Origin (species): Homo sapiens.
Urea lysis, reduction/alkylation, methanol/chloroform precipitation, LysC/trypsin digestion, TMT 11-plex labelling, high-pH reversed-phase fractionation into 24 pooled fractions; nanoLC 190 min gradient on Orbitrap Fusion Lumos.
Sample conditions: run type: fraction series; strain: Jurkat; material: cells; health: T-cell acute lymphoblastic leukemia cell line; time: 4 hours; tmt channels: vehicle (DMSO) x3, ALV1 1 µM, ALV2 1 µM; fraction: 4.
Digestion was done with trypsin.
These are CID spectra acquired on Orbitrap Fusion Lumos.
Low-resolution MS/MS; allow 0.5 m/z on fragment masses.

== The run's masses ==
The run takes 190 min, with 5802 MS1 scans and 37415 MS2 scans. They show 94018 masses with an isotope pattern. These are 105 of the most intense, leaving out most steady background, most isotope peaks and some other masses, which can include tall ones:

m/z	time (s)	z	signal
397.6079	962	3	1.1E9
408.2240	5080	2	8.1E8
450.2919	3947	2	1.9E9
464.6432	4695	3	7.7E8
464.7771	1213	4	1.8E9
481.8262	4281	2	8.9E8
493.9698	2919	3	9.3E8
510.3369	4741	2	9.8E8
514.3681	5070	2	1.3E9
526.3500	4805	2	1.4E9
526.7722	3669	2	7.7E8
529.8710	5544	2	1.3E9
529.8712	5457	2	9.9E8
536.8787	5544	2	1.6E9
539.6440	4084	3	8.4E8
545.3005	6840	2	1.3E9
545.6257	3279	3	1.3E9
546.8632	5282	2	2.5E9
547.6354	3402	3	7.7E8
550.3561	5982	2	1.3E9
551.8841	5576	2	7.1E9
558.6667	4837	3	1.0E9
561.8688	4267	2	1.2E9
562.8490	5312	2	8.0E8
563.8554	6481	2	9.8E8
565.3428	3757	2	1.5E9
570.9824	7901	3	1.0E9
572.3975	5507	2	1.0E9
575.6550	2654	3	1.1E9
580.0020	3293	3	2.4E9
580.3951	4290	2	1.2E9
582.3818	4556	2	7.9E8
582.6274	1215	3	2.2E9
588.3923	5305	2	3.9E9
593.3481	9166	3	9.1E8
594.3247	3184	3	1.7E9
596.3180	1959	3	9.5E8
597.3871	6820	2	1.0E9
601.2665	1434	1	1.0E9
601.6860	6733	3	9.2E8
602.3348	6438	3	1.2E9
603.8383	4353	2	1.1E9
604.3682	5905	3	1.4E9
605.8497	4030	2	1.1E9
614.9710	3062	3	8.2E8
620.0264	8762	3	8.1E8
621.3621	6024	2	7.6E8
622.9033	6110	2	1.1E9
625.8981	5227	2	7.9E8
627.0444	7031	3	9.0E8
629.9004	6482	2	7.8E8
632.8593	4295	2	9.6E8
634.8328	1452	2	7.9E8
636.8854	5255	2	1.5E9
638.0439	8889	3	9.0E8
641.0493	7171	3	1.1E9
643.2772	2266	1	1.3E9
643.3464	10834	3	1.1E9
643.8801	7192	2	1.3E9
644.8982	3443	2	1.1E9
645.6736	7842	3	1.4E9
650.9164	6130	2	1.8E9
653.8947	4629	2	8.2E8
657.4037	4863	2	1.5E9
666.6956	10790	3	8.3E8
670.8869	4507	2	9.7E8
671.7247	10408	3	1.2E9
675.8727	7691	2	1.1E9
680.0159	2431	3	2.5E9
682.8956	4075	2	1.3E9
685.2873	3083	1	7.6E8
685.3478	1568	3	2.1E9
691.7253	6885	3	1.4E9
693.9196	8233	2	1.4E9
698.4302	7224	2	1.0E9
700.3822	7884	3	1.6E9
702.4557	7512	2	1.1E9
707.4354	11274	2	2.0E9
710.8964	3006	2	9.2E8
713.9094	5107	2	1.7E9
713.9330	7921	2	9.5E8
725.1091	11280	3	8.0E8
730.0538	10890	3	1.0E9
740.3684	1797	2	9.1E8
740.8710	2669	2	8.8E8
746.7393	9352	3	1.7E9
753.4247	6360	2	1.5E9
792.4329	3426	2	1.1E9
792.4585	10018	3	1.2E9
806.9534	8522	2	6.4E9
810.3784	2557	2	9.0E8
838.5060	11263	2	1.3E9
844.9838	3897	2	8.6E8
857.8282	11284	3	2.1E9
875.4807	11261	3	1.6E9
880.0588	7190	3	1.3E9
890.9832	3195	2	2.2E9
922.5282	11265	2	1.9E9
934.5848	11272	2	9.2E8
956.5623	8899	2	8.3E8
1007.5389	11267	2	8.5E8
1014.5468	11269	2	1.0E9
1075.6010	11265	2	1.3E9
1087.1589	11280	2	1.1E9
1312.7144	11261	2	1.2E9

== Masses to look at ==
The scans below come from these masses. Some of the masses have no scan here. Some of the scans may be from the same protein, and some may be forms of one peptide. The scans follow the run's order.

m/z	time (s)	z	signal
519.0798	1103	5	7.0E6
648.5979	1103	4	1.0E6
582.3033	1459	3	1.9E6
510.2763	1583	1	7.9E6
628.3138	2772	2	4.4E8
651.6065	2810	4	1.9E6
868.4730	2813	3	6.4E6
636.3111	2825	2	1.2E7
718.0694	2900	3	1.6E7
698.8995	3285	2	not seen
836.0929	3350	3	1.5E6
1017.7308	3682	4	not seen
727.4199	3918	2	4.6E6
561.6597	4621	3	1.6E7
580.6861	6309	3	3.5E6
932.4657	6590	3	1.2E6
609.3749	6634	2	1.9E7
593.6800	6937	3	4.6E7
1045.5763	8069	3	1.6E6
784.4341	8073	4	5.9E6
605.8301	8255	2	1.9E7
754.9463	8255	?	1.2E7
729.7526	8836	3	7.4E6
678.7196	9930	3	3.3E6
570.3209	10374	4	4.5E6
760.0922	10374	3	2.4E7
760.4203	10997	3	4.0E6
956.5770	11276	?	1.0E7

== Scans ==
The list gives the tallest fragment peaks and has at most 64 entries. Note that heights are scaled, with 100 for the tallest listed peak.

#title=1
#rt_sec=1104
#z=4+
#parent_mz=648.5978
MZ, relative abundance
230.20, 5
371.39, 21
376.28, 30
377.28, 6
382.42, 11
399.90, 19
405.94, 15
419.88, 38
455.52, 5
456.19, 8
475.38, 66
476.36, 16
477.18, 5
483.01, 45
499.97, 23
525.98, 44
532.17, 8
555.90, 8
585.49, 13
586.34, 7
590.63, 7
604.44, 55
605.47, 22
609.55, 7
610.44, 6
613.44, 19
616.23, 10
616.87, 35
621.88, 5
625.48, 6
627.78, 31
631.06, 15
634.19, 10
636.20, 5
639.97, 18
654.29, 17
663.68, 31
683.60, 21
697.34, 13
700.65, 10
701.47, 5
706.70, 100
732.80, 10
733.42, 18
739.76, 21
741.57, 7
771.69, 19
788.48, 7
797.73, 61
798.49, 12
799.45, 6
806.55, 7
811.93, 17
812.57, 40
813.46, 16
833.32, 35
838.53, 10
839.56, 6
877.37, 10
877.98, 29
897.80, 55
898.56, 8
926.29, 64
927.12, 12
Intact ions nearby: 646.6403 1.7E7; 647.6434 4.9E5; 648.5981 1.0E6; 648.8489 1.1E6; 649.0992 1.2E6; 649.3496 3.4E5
Call: (tmt)-NK(tmt)HPDEDAVEAEGHEVK(tmt) (99%)
Peak labels: 376.28 -> y1 | 475.38 -> y2 | 604.44 -> y3 | 741.57 -> y4 | 371.39 -> y4++ | 399.90 -> y5++ | 499.97 -> y7++ | 771.69 -> y12++ | 877.37 -> y14++ | 585.49 -> y14+++ | 838.53 -> b3 | 419.88 -> b3++ | 525.98 -> b5++ | 590.63 -> b6++ | 732.80 -> b9++ | 797.73 -> b10++ | 532.17 -> b10+++ | 833.32 -> b11++ | 897.80 -> b12++ | 926.29 -> b13++ | 663.68 -> b14+++ | 788.48 -> b10-H2O++ | 683.60 -> b8++ or b2-H2O | 706.70 -> y11++ or b15+++ | 377.28 -> y1 isotope | 476.36 -> y2 isotope | 605.47 -> y3 isotope | 839.56 -> b3 isotope

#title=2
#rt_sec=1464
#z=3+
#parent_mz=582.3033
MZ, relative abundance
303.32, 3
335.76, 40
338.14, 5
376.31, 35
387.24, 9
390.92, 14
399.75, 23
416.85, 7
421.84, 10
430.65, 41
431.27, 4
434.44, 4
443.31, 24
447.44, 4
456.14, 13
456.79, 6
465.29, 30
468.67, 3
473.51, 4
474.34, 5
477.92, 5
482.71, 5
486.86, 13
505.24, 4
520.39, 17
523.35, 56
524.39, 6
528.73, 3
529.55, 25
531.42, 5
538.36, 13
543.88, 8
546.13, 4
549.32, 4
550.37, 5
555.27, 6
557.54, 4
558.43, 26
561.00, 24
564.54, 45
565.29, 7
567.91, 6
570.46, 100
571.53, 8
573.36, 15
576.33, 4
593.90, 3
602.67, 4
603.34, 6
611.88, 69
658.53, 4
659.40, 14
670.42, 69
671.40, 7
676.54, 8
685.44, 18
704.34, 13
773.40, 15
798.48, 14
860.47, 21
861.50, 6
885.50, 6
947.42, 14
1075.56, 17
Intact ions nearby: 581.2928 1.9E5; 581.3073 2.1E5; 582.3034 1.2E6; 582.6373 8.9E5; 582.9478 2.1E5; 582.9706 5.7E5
Call: (tmt)-EATQNSSQFM(ox)K(tmt) (99%)
Peak labels: 376.31 -> y1 | 523.35 -> y2 | 670.42 -> y3 | 335.76 -> y3++ | 798.48 -> y4 | 399.75 -> y4++ | 885.50 -> y5 | 443.31 -> y5++ | 486.86 -> y6++ | 543.88 -> y7++ | 658.53 -> y9++ | 531.42 -> b3 | 659.40 -> b4 | 773.40 -> b5 | 387.24 -> b5++ | 860.47 -> b6 | 430.65 -> b6++ | 947.42 -> b7 | 474.34 -> b7++ | 1075.56 -> b8 | 538.36 -> b8++ | 611.88 -> b9++ | 421.84 -> b6-H2O++ | 465.29 -> b7-H2O++ | 529.55 -> b8-H2O++ | 524.39 -> y2 isotope | 671.40 -> y3 isotope | 861.50 -> b6 isotope

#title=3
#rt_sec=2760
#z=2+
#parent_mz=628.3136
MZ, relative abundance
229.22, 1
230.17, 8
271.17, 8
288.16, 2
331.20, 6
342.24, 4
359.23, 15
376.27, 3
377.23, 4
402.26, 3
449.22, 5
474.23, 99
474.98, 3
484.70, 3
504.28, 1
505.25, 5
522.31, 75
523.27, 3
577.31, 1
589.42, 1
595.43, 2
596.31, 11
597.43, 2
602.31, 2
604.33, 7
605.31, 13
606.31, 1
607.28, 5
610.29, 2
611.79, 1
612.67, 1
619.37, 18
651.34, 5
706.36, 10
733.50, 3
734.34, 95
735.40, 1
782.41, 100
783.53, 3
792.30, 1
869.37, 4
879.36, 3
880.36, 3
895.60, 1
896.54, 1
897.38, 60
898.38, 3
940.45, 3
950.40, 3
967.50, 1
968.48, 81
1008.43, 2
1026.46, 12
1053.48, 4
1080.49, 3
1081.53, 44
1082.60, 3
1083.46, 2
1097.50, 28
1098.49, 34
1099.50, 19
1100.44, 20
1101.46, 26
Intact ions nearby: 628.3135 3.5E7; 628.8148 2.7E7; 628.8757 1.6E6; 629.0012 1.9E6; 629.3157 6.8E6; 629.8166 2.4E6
Call: (tmt)-EDMEYALR (99%)
Peak labels: 288.16 -> y2 | 522.31 -> y4 | 651.34 -> y5 | 782.41 -> y6 | 897.38 -> y7 | 449.22 -> y7++ | 474.23 -> b2 | 605.31 -> b3 | 734.34 -> b4 | 968.48 -> b6 | 1081.53 -> b7 | 271.17 -> y2-NH3 | 342.24 -> y3-NH3 | 505.25 -> y4-NH3 | 950.40 -> b6-H2O | 331.20 -> a1 | 577.31 -> a3 | 706.36 -> a4 | 869.37 -> a5 | 940.45 -> a6 | 1053.48 -> a7 | 359.23 -> b1 or y3 | 619.37 -> precursor-H2O++ | 523.27 -> y4 isotope | 606.31 -> b3 isotope | 735.40 -> b4 isotope | 783.53 -> y6 isotope | 898.38 -> y7 isotope | 1082.60 -> b7 isotope

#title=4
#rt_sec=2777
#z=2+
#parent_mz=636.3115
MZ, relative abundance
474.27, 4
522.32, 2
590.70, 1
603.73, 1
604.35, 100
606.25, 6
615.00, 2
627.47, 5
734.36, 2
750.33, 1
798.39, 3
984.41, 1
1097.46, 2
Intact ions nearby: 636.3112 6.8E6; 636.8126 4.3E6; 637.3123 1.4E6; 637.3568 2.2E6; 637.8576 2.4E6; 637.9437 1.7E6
Against scan 3, the neutral mass is about 16.00 Da heavier. The peaks in common include that scan's b2 and y4. Shifted by that mass: scan 3's b4 to 750.33, b6 to 984.41, b7 to 1097.46, y6 to 798.39.
Call: (tmt)-EDM(ox)EYALR (90%)
Peak labels: 522.32 -> y4 | 798.39 -> y6 | 474.27 -> b2 | 750.33 -> b4 | 984.41 -> b6 | 1097.46 -> b7 | 627.47 -> precursor-H2O++

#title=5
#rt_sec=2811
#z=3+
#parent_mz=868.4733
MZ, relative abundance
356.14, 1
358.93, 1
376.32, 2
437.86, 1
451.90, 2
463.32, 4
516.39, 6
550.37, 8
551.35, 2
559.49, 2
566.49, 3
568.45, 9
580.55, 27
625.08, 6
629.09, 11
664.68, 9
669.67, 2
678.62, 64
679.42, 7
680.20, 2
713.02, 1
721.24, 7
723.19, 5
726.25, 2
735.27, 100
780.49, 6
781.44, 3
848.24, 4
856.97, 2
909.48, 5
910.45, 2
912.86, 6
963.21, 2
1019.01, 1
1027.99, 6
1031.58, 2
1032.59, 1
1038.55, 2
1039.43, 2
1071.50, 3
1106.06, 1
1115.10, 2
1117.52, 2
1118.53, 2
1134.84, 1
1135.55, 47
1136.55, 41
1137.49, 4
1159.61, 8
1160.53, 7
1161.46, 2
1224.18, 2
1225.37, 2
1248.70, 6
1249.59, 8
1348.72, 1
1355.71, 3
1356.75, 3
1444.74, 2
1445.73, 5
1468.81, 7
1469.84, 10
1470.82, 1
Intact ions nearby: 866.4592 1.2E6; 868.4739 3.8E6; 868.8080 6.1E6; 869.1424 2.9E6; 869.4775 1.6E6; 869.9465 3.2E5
Call: (tmt)-K(tmt)EGEEQPVLPEETESSK(tmt) (99%)
Peak labels: 376.32 -> y1 | 463.32 -> y2 | 550.37 -> y3 | 780.49 -> y5 | 909.48 -> y6 | 1038.55 -> y7 | 1135.55 -> y8 | 568.45 -> y8++ | 1248.70 -> y9 | 625.08 -> y9++ | 1444.74 -> y11 | 723.19 -> y11++ | 451.90 -> b4++ | 1031.58 -> b5 | 516.39 -> b5++ | 1159.61 -> b6 | 580.55 -> b6++ | 629.09 -> b7++ | 1355.71 -> b8 | 678.62 -> b8++ | 1468.81 -> b9 | 735.27 -> b9++ | 848.24 -> b11++ | 963.21 -> b13++ | 551.35 -> y3 isotope | 781.44 -> y5 isotope | 910.45 -> y6 isotope | 1032.59 -> b5 isotope | 1039.43 -> y7 isotope | 1136.55 -> y8 isotope

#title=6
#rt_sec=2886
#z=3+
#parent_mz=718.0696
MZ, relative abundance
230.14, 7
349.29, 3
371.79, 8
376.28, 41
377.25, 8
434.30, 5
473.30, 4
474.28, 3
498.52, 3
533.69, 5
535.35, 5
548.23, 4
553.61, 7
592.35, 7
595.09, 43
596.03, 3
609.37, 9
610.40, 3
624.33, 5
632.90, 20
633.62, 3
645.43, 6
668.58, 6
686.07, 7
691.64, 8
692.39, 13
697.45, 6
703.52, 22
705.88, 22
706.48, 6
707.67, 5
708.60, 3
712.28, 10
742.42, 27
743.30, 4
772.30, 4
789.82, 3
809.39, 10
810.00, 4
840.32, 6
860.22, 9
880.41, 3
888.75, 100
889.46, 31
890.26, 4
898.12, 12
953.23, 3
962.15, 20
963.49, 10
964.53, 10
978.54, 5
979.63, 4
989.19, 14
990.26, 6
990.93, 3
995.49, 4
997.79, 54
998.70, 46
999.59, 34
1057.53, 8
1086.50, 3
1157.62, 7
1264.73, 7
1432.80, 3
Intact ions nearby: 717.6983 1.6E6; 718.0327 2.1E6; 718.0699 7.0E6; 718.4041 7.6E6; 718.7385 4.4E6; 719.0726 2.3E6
Call: (tmt)-FGTGQPAPTAPRPPGDK(tmt) (99%)
Peak labels: 376.28 -> y1 | 548.23 -> y3 | 645.43 -> y4 | 742.42 -> y5 | 371.79 -> y5++ | 995.49 -> y7 | 1264.73 -> y10 | 632.90 -> y10++ | 668.58 -> y11++ | 1432.80 -> y12 | 809.39 -> y14++ | 860.22 -> y15++ | 888.75 -> y16++ | 377.25 -> b1 | 434.30 -> b2 | 535.35 -> b3 | 592.35 -> b4 | 1086.50 -> b9 | 1157.62 -> b10 | 705.88 -> b12++ | 889.46 -> b16++ | 473.30 -> y2-H2O | 978.54 -> y7-NH3 | 349.29 -> a1 | 692.39 -> a5 | 712.28 -> precursor-H2O+++ | 743.30 -> y5 isotope | 979.63 -> y7-NH3 isotope

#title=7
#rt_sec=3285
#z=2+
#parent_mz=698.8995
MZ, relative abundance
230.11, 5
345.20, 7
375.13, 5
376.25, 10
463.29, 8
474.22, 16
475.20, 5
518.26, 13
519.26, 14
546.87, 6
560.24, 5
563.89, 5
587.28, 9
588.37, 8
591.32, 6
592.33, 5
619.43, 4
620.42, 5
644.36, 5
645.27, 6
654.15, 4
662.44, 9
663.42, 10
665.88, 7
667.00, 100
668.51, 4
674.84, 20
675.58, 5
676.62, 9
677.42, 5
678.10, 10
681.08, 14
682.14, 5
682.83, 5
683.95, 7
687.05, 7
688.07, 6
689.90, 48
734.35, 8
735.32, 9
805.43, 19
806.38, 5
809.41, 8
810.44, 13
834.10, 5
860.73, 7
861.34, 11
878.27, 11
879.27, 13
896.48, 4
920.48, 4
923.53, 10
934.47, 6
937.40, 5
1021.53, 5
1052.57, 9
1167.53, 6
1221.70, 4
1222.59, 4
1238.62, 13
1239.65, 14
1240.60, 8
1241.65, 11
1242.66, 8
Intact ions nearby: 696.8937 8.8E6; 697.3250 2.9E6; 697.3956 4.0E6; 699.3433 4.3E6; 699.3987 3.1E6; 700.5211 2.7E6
Call: none found

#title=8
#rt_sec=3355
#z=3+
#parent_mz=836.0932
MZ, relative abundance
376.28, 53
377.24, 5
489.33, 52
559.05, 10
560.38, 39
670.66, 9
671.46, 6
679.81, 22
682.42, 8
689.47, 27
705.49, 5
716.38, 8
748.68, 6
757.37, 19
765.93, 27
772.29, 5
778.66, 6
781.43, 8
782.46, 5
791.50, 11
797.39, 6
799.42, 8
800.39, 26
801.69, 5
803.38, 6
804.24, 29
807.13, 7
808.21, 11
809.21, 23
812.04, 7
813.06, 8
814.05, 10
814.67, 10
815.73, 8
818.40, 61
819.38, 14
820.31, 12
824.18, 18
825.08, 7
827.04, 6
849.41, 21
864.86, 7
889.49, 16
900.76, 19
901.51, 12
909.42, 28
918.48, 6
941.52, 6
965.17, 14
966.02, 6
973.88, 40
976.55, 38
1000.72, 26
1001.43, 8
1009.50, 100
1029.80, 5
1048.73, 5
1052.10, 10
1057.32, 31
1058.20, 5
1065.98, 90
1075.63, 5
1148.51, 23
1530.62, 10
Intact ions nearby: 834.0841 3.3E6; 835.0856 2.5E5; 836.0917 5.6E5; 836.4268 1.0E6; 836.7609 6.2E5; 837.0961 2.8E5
Call: VHELQGNAPSDPDAVSAEEALK(tmt) (99%)
Peak labels: 376.28 -> y1 | 489.33 -> y2 | 560.38 -> y3 | 689.47 -> y4 | 818.40 -> y5 | 889.49 -> y6 | 976.55 -> y7 | 1075.63 -> y8 | 679.81 -> y11++ | 864.86 -> y15++ | 803.38 -> y21+++ | 849.41 -> b8 | 1148.51 -> b11 | 716.38 -> b14++ | 1530.62 -> b15 | 765.93 -> b15++ | 809.21 -> b16++ | 909.42 -> b18++ | 973.88 -> b19++ | 1009.50 -> b20++ | 1065.98 -> b21++ | 941.52 -> y17-H2O++ | 918.48 -> a9 | 800.39 -> b16-H2O++ or y5-H2O | 1057.32 -> b21-H2O++ or b21-NH3++ | 377.24 -> y1 isotope | 819.38 -> y5 isotope

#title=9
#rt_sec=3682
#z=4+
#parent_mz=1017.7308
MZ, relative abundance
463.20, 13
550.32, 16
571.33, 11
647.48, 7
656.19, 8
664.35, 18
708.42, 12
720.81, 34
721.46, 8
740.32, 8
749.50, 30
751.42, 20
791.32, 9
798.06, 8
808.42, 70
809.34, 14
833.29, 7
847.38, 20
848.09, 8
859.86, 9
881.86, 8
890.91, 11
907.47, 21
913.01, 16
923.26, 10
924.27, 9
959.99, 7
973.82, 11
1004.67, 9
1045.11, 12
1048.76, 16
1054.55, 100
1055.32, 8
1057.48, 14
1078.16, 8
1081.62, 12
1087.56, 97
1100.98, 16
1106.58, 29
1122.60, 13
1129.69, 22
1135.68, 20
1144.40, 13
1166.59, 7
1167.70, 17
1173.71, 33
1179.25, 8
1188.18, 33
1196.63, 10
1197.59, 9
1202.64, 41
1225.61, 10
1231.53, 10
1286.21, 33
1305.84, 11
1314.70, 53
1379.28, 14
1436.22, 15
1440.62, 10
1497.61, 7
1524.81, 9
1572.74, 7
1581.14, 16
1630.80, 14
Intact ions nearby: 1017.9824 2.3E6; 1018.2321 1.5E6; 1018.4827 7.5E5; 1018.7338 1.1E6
Call: (tmt)-DLLHSEGSENEGPVSSSSSDC(cam)RETEELVGSNSSK(tmt) (99%)
Peak labels: 463.20 -> y2 | 550.32 -> y3 | 664.35 -> y4 | 751.42 -> y5 | 808.42 -> y6 | 907.47 -> y7 | 913.01 -> y14++ | 1057.48 -> y17++ | 1100.98 -> y18++ | 1144.40 -> y19++ | 1188.18 -> y20++ | 1286.21 -> y22++ | 1314.70 -> y23++ | 1379.28 -> y24++ | 1436.22 -> y25++ | 1166.59 -> y31+++ | 571.33 -> b3 | 708.42 -> b4 | 1440.62 -> b11 | 720.81 -> b11++ | 1497.61 -> b12 | 749.50 -> b12++ | 798.06 -> b13++ | 847.38 -> b14++ | 890.91 -> b15++ | 1122.60 -> b20++ | 1202.64 -> b21++ | 973.82 -> b25+++ | 1524.81 -> b26++ | 1581.14 -> b27++ | 1054.55 -> b27+++ | 1630.80 -> b28++ | 1087.56 -> b28+++ | 1106.58 -> b29+++ | 1173.71 -> b31+++ | 1231.53 -> b33+++ | 740.32 -> b12-H2O++ | 1135.68 -> y19-H2O++ or b30+++ | 809.34 -> y6 isotope

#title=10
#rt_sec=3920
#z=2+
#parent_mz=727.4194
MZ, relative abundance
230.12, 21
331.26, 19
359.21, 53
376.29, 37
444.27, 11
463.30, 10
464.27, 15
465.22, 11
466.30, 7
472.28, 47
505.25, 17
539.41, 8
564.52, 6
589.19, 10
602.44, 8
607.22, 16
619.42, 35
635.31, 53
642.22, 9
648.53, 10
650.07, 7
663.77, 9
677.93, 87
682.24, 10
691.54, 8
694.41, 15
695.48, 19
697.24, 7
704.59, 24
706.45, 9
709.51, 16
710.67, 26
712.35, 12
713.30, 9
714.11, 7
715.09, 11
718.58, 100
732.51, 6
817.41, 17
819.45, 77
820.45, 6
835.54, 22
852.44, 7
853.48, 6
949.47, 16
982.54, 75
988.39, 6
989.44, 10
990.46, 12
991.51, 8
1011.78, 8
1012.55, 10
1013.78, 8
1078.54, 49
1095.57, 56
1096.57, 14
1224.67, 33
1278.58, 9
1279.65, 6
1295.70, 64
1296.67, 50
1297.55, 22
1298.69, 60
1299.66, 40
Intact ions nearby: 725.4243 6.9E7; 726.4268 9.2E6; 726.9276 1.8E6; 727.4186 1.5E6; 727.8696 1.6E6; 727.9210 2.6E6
Call: (tmt)-ELYSLNEK(tmt) (99%)
Peak labels: 376.29 -> y1 | 505.25 -> y2 | 619.42 -> y3 | 732.51 -> y4 | 819.45 -> y5 | 982.54 -> y6 | 1095.57 -> y7 | 359.21 -> b1 | 472.28 -> b2 | 635.31 -> b3 | 835.54 -> b5 | 949.47 -> b6 | 1078.54 -> b7 | 602.44 -> y3-NH3 | 539.41 -> y7-H2O++ | 817.41 -> b5-H2O | 331.26 -> a1 | 444.27 -> a2 | 607.22 -> a3 | 694.41 -> a4 | 718.58 -> precursor-H2O++ | 820.45 -> y5 isotope | 1096.57 -> y7 isotope

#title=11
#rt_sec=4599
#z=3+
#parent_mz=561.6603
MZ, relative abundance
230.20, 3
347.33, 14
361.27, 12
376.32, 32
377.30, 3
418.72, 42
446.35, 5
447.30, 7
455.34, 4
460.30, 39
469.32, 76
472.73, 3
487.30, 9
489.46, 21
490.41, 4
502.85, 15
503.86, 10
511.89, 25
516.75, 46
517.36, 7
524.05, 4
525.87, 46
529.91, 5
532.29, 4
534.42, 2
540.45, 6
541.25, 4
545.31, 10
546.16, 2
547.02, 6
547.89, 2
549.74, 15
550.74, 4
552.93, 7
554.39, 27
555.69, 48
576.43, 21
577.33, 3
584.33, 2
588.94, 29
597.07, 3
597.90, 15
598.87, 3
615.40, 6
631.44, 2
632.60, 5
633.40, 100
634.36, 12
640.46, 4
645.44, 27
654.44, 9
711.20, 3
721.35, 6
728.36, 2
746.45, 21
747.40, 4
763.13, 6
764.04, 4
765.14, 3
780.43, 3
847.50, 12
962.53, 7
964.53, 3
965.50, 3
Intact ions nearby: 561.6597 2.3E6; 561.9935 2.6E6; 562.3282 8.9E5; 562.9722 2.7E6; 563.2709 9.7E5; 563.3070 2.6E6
Call: (tmt)-AWPHDTIGSLK(tmt) (99%)
Peak labels: 376.32 -> y1 | 489.46 -> y2 | 576.43 -> y3 | 633.40 -> y4 | 746.45 -> y5 | 847.50 -> y6 | 962.53 -> y7 | 487.30 -> b2 | 584.33 -> b3 | 721.35 -> b4 | 361.27 -> b4++ | 418.72 -> b5++ | 525.87 -> b7++ | 554.39 -> b8++ | 597.90 -> b9++ | 654.44 -> b10++ | 615.40 -> y4-H2O | 460.30 -> b6-H2O++ | 516.75 -> b7-H2O++ | 545.31 -> b8-H2O++ | 588.94 -> b9-H2O++ | 645.44 -> b10-H2O++ | 469.32 -> b6++ or b2-H2O | 555.69 -> precursor-H2O+++ | 377.30 -> y1 isotope | 490.41 -> y2 isotope | 577.33 -> y3 isotope | 634.36 -> y4 isotope | 747.40 -> y5 isotope

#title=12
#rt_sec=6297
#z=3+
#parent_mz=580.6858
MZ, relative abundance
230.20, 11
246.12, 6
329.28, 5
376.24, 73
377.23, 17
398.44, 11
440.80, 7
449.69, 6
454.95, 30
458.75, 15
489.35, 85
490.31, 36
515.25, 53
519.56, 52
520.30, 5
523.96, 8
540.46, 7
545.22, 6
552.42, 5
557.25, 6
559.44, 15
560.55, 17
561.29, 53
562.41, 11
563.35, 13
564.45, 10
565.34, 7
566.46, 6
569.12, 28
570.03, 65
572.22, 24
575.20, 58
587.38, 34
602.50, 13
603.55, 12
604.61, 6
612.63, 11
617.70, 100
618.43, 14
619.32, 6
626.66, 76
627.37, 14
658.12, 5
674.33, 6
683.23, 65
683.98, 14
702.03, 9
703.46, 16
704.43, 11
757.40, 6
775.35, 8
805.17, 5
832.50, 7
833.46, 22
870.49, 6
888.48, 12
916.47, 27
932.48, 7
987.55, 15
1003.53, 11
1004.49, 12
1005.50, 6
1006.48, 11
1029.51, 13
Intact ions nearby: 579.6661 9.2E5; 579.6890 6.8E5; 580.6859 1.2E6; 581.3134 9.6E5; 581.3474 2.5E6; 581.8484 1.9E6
Call: (tmt)-HLSNNLETLLK(tmt) (99%)
Peak labels: 376.24 -> y1 | 489.35 -> y2 | 602.50 -> y3 | 703.46 -> y4 | 832.50 -> y5 | 587.38 -> y8++ | 398.44 -> b5++ | 454.95 -> b6++ | 519.56 -> b7++ | 570.03 -> b8++ | 626.66 -> b9++ | 683.23 -> b10++ | 377.23 -> y1 isotope | 490.31 -> y2 isotope

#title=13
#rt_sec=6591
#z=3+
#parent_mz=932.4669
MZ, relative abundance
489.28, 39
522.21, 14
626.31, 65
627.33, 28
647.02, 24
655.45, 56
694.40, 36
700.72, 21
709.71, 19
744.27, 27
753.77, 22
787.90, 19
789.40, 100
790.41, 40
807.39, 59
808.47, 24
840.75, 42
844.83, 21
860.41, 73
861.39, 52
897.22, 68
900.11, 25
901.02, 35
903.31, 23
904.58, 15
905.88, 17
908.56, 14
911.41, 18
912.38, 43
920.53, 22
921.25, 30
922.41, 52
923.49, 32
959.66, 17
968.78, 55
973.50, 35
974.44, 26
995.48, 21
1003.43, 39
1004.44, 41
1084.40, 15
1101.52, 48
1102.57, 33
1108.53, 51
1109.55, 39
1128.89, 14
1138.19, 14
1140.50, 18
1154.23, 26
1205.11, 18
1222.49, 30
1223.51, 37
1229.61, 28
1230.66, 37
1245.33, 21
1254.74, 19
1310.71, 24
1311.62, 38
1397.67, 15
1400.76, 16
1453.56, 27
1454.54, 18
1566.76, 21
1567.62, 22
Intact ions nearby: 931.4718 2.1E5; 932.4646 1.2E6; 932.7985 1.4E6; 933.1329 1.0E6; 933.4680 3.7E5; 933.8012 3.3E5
Call: (tmt)-YETALDGENSSGLQQLAYHTVNR (99%)
Peak labels: 489.28 -> y4 | 626.31 -> y5 | 789.40 -> y6 | 860.41 -> y7 | 973.50 -> y8 | 1101.52 -> y9 | 1229.61 -> y10 | 744.27 -> y13++ | 787.90 -> y14++ | 844.83 -> y15++ | 522.21 -> b2 | 694.40 -> b4 | 807.39 -> b5 | 922.41 -> b6 | 1108.53 -> b8 | 1222.49 -> b9 | 1453.56 -> b12 | 1566.76 -> b13 | 912.38 -> b15++ | 968.78 -> b16++ | 1004.44 -> b17++ | 1154.23 -> b19++ | 1311.62 -> b22++ | 900.11 -> y16-H2O++ | 959.66 -> b16-H2O++ | 1245.33 -> b21-H2O++ | 627.33 -> y5 isotope | 790.41 -> y6 isotope | 808.47 -> b5 isotope | 861.39 -> y7 isotope | 923.49 -> b6 isotope | 974.44 -> y8 isotope | 1102.57 -> y9 isotope | 1109.55 -> b8 isotope | 1454.54 -> b12 isotope | 1567.62 -> b13 isotope

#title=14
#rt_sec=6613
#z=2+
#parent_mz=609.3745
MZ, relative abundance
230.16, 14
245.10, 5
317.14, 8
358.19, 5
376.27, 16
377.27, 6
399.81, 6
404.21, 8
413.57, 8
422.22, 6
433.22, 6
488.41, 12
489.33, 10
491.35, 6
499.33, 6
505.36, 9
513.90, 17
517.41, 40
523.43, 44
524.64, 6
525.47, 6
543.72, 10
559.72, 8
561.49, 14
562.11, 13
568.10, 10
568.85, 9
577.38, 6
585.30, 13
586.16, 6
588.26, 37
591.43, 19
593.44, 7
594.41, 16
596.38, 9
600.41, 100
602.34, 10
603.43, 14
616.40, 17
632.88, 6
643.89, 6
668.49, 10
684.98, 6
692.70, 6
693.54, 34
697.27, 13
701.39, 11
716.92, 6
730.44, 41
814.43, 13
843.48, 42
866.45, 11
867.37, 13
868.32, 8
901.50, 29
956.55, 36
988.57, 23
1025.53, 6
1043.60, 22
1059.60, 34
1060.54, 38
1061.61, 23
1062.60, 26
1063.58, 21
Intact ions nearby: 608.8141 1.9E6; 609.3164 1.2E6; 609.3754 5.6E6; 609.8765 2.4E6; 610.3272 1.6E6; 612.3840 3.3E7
Call: (tmt)-SSLVNLLSR (99%)
Peak labels: 488.41 -> y4 | 602.34 -> y5 | 701.39 -> y6 | 814.43 -> y7 | 901.50 -> y8 | 317.14 -> b1 | 404.21 -> b2 | 517.41 -> b3 | 616.40 -> b4 | 730.44 -> b5 | 843.48 -> b6 | 956.55 -> b7 | 1043.60 -> b8 | 245.10 -> y2-NH3 | 358.19 -> y3-NH3 | 585.30 -> y5-NH3 | 499.33 -> b3-H2O | 1025.53 -> b8-H2O | 376.27 -> a2 | 600.41 -> precursor-H2O++ | 586.16 -> y5-NH3 isotope

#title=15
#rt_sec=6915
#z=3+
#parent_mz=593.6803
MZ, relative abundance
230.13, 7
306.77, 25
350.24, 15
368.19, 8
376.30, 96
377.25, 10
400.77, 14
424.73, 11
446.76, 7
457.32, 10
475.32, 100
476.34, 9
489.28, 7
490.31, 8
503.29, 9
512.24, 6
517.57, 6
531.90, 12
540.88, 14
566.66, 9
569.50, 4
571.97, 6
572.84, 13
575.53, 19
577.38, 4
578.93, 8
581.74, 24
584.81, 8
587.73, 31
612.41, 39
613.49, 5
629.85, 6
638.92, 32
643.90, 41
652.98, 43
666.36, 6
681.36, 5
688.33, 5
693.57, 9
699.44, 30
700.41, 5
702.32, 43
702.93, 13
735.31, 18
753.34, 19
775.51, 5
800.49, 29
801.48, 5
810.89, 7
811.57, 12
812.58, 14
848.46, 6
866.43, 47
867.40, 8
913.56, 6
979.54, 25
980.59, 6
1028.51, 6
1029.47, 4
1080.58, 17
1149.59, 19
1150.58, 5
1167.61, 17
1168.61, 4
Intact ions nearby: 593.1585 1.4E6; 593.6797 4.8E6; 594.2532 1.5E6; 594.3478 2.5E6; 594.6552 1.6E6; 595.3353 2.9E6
Call: (tmt)-YC(cam)LSILTSHVK(tmt) (99%)
Peak labels: 376.30 -> y1 | 475.32 -> y2 | 612.41 -> y3 | 306.77 -> y3++ | 699.44 -> y4 | 350.24 -> y4++ | 800.49 -> y5 | 400.77 -> y5++ | 913.56 -> y6 | 666.36 -> b3 | 753.34 -> b4 | 866.43 -> b5 | 979.54 -> b6 | 490.31 -> b6++ | 1080.58 -> b7 | 540.88 -> b7++ | 1167.61 -> b8 | 584.81 -> b8++ | 652.98 -> b9++ | 702.32 -> b10++ | 681.36 -> y4-H2O | 735.31 -> b4-H2O | 848.46 -> b5-H2O | 424.73 -> b5-H2O++ | 531.90 -> b7-H2O++ | 1149.59 -> b8-H2O | 575.53 -> b8-H2O++ | 643.90 -> b9-H2O++ | 457.32 -> y6++ or y2-H2O | 587.73 -> precursor-H2O+++ | 377.25 -> y1 isotope | 476.34 -> y2 isotope | 613.49 -> y3 isotope | 700.41 -> y4 isotope | 801.48 -> y5 isotope | 867.40 -> b5 isotope | 980.59 -> b6 isotope | 1150.58 -> b8-H2O isotope | 1168.61 -> b8 isotope

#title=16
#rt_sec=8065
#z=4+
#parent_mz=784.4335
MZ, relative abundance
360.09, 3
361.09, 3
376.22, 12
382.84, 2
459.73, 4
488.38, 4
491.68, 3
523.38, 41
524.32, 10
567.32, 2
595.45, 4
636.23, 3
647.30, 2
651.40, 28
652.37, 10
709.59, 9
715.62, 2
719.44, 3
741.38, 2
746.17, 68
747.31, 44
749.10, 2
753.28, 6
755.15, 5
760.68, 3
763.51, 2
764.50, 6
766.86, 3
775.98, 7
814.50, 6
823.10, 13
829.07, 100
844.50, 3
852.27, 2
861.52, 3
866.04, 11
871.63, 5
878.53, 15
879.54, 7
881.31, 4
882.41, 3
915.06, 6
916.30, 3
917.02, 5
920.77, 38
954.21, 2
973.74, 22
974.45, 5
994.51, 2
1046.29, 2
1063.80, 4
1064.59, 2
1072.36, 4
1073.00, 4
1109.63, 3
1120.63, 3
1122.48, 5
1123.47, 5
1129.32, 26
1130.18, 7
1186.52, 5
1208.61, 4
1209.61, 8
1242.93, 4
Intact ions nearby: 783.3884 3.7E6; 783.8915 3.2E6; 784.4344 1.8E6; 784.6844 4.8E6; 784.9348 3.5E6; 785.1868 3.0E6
Call: (tmt)-GTMSLQAGASK(tmt)PDENPTINLQFK(tmt) (99%)
Peak labels: 376.22 -> y1 | 523.38 -> y2 | 651.40 -> y3 | 764.50 -> y4 | 878.53 -> y5 | 823.10 -> y12++ | 1208.61 -> y18++ | 719.44 -> b5 | 746.17 -> b11++ | 973.74 -> b15++ | 1129.32 -> b18++ | 861.52 -> y5-NH3 | 524.32 -> y2 isotope | 652.37 -> y3 isotope | 879.54 -> y5 isotope

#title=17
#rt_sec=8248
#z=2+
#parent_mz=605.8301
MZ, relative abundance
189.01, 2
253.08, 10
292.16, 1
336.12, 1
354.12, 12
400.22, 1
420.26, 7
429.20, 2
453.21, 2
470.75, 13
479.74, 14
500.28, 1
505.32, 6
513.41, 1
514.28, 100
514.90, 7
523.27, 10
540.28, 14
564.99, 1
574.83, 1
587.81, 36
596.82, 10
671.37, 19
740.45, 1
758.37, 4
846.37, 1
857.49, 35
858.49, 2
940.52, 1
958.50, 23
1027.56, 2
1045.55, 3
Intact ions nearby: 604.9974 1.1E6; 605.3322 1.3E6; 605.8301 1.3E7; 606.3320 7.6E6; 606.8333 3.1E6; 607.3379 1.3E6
Call: (tmt)-YFRDPQR (30%) / something else (70%)
Peak labels: 400.22 -> y3 | 671.37 -> y5 | 540.28 -> b2 | 523.27 -> b2-NH3 | 596.82 -> precursor-H2O++

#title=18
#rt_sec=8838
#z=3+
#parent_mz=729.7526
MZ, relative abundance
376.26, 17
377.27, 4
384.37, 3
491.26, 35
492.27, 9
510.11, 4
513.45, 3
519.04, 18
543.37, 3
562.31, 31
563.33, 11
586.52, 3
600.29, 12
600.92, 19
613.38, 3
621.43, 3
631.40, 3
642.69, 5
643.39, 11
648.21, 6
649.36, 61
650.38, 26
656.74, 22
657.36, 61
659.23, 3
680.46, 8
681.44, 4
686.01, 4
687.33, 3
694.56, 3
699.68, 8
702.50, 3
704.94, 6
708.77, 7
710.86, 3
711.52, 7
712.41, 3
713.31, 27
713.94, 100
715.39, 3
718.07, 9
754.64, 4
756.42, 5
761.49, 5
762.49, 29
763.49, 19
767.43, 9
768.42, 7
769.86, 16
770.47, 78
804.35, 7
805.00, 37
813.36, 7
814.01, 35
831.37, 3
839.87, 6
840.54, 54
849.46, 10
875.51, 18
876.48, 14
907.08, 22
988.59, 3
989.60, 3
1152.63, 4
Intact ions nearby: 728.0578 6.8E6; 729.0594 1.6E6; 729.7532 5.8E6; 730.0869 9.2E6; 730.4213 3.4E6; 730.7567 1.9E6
Call: (tmt)-SLLHSPGDYILLSADK(tmt) (99%)
Peak labels: 376.26 -> y1 | 491.26 -> y2 | 562.31 -> y3 | 649.36 -> y4 | 762.49 -> y5 | 875.51 -> y6 | 988.59 -> y7 | 710.86 -> y11++ | 754.64 -> y12++ | 543.37 -> b3 | 680.46 -> b4 | 767.43 -> b5 | 519.04 -> b8++ | 600.29 -> b9++ | 657.36 -> b10++ | 713.31 -> b11++ | 769.86 -> b12++ | 849.46 -> b14++ | 631.40 -> y4-H2O | 377.27 -> y1 isotope | 492.27 -> y2 isotope | 563.33 -> y3 isotope | 650.38 -> y4 isotope | 681.44 -> b4 isotope | 763.49 -> y5 isotope

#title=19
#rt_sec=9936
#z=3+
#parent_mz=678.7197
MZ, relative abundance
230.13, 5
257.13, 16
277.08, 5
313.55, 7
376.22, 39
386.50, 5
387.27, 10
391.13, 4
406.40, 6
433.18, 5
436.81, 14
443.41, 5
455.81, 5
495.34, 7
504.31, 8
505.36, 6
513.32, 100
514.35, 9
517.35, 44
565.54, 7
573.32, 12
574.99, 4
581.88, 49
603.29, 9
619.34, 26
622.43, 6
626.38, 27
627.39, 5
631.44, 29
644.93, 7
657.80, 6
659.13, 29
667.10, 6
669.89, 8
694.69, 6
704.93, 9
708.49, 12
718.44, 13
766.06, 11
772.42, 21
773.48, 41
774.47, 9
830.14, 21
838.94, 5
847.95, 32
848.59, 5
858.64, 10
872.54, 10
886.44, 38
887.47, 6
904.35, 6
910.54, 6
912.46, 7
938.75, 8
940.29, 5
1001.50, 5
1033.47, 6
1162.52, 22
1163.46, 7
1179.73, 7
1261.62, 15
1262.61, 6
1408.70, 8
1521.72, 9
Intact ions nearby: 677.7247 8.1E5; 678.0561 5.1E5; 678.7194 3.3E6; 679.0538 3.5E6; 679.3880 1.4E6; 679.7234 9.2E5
Call: (tmt)-VNTDINFEVFIHK(tmt) (99%)
Peak labels: 376.22 -> y1 | 513.32 -> y2 | 257.13 -> y2++ | 626.38 -> y3 | 773.48 -> y4 | 387.27 -> y4++ | 872.54 -> y5 | 436.81 -> y5++ | 1001.50 -> y6 | 574.99 -> y7++ | 772.42 -> b5 | 886.44 -> b6 | 1033.47 -> b7 | 517.35 -> b7++ | 1162.52 -> b8 | 581.88 -> b8++ | 1261.62 -> b9 | 631.44 -> b9++ | 1408.70 -> b10 | 704.93 -> b10++ | 1521.72 -> b11 | 830.14 -> b12++ | 495.34 -> y2-H2O | 622.43 -> b9-H2O++ | 514.35 -> y2 isotope | 627.39 -> y3 isotope | 774.47 -> y4 isotope | 887.47 -> b6 isotope | 1163.46 -> b8 isotope

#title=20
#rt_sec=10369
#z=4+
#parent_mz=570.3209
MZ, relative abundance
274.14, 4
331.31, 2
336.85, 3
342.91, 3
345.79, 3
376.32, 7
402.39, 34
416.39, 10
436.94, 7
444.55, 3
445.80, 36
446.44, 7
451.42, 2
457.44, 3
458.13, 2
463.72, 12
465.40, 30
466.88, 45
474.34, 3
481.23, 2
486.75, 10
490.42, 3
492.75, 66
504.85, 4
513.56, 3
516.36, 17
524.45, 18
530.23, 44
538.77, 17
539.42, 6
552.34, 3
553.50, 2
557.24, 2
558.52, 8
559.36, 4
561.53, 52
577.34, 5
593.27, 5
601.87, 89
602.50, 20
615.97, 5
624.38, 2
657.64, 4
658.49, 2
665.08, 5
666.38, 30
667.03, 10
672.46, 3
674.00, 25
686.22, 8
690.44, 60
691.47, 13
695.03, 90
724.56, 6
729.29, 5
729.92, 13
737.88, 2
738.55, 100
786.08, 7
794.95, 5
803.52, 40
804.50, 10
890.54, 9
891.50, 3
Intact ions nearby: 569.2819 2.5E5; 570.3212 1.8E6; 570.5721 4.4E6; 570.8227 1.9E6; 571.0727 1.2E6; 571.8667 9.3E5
Call: (tmt)-IFSLLSGEGNVTFNGHK(tmt) (99%)
Peak labels: 376.32 -> y1 | 416.39 -> y5++ | 466.88 -> y6++ | 516.36 -> y7++ | 601.87 -> y9++ | 695.03 -> y11++ | 463.72 -> y11+++ | 738.55 -> y12++ | 492.75 -> y12+++ | 794.95 -> y13++ | 490.42 -> b2 | 577.34 -> b3 | 690.44 -> b4 | 803.52 -> b5 | 890.54 -> b6 | 538.77 -> b8++ | 674.00 -> b11++ | 672.46 -> b4-H2O | 666.38 -> y10++ or y4-H2O | 691.47 -> b4 isotope | 804.50 -> b5 isotope | 891.50 -> b6 isotope

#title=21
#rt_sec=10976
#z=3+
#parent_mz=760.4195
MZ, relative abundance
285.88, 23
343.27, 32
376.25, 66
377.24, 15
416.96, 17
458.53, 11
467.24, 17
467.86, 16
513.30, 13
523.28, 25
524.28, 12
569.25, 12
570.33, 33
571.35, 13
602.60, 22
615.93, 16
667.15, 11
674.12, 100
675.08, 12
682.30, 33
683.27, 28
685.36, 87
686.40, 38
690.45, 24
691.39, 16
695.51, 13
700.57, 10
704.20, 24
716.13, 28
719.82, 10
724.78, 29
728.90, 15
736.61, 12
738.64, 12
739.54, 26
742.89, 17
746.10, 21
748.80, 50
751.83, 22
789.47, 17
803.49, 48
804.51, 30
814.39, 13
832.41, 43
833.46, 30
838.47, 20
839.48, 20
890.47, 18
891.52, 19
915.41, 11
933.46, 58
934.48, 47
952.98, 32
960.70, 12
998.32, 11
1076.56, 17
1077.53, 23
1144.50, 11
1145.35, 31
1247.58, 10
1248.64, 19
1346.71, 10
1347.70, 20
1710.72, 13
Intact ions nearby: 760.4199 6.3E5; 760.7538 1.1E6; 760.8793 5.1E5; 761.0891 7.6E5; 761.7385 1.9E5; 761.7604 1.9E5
Compared with scan 20, the neutral mass is about 0.98 Da heavier. The peaks in common include that scan's b4, b5, b6, b11++, y1, y6++, y11++ and y12++.
Call: (tmt)-IFSLLSGEGNVTFN(deam)GHK(tmt) (95%)
Peak labels: 376.25 -> y1 | 513.30 -> y2 | 570.33 -> y3 | 285.88 -> y3++ | 685.36 -> y4 | 832.41 -> y5 | 416.96 -> y5++ | 933.46 -> y6 | 467.24 -> y6++ | 602.60 -> y9++ | 667.15 -> y10++ | 695.51 -> y11++ | 738.64 -> y12++ | 343.27 -> b1 | 690.45 -> b4 | 803.49 -> b5 | 890.47 -> b6 | 1076.56 -> b8 | 1247.58 -> b10 | 1346.71 -> b11 | 674.12 -> b11++ | 724.78 -> b12++ | 952.98 -> b16++ | 814.39 -> y5-H2O | 915.41 -> y6-H2O | 377.24 -> y1 isotope | 571.35 -> y3 isotope | 686.40 -> y4 isotope | 804.51 -> b5 isotope

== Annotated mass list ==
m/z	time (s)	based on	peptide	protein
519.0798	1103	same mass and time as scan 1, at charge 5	(tmt)-NK(tmt)HPDEDAVEAEGHEVK(tmt)	PPP4R2
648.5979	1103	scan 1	(tmt)-NK(tmt)HPDEDAVEAEGHEVK(tmt)	PPP4R2
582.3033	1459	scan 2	(tmt)-EATQNSSQFM(ox)K(tmt)	TAF6L
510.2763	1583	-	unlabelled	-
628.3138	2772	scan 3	(tmt)-EDMEYALR	SRSF9
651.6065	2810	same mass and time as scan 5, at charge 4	(tmt)-K(tmt)EGEEQPVLPEETESSK(tmt)	UBR5
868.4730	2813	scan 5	(tmt)-K(tmt)EGEEQPVLPEETESSK(tmt)	UBR5
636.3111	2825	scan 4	(tmt)-EDM(ox)EYALR	SRSF9
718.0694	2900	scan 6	(tmt)-FGTGQPAPTAPRPPGDK(tmt)	TAF6L
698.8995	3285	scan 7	unlabelled	-
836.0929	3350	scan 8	VHELQGNAPSDPDAVSAEEALK(tmt)	ELP1
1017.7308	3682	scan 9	(tmt)-DLLHSEGSENEGPVSSSSSDC(cam)RETEELVGSNSSK(tmt)	PPP4R2
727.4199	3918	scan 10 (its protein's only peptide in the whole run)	(tmt)-ELYSLNEK(tmt)	MCUR1 (rests on one peptide)
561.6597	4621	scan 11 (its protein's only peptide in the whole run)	(tmt)-AWPHDTIGSLK(tmt)	TMUB1 (rests on one peptide)
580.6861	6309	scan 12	(tmt)-HLSNNLETLLK(tmt)	FBXW2
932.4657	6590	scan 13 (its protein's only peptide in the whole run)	(tmt)-YETALDGENSSGLQQLAYHTVNR	SNX19 (rests on one peptide)
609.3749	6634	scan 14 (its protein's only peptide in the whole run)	(tmt)-SSLVNLLSR	GTPBP3 (rests on one peptide)
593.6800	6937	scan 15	(tmt)-YC(cam)LSILTSHVK(tmt)	ELP1
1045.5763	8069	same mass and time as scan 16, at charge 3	(tmt)-GTMSLQAGASK(tmt)PDENPTINLQFK(tmt)	AP3M2
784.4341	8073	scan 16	(tmt)-GTMSLQAGASK(tmt)PDENPTINLQFK(tmt)	AP3M2
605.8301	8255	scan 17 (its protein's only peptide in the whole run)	(tmt)-YFRDPQR (only a guess)	MYO15A, if the peptide is right (rests on one peptide)
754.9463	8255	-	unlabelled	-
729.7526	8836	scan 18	(tmt)-SLLHSPGDYILLSADK(tmt)	FBXW2
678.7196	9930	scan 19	(tmt)-VNTDINFEVFIHK(tmt)	RRAGD
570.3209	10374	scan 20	(tmt)-IFSLLSGEGNVTFNGHK(tmt)	WDR3
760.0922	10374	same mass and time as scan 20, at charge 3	(tmt)-IFSLLSGEGNVTFNGHK(tmt)	WDR3
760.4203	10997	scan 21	(tmt)-IFSLLSGEGNVTFN(deam)GHK(tmt)	WDR3
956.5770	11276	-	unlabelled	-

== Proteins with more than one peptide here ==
- Scans 1 and 9: 2 peptides of Serine/threonine-protein phosphatase 4 regulatory subunit 2 (PPP4R2, Q9NY27). These scans cover residues 230-246 and 357-390 of its 417 residues.
- Scans 2 and 6: 2 peptides of TAF6-like RNA polymerase II p300/CBP-associated factor-associated factor 65 kDa subunit 6L (TAF6L, Q9Y6J9). These scans cover residues 46-56 and 456-472 of its 622 residues.
- Scans 8 and 15: 2 peptides of Elongator complex protein 1 (ELP1, O95163). These scans cover residues 835-845 and 858-879 of its 1332 residues.
- Scans 12 and 18: 2 peptides of F-box/WD repeat-containing protein 2 (FBXW2, Q9UKT8). These scans cover residues 43-53 and 283-298 of its 454 residues.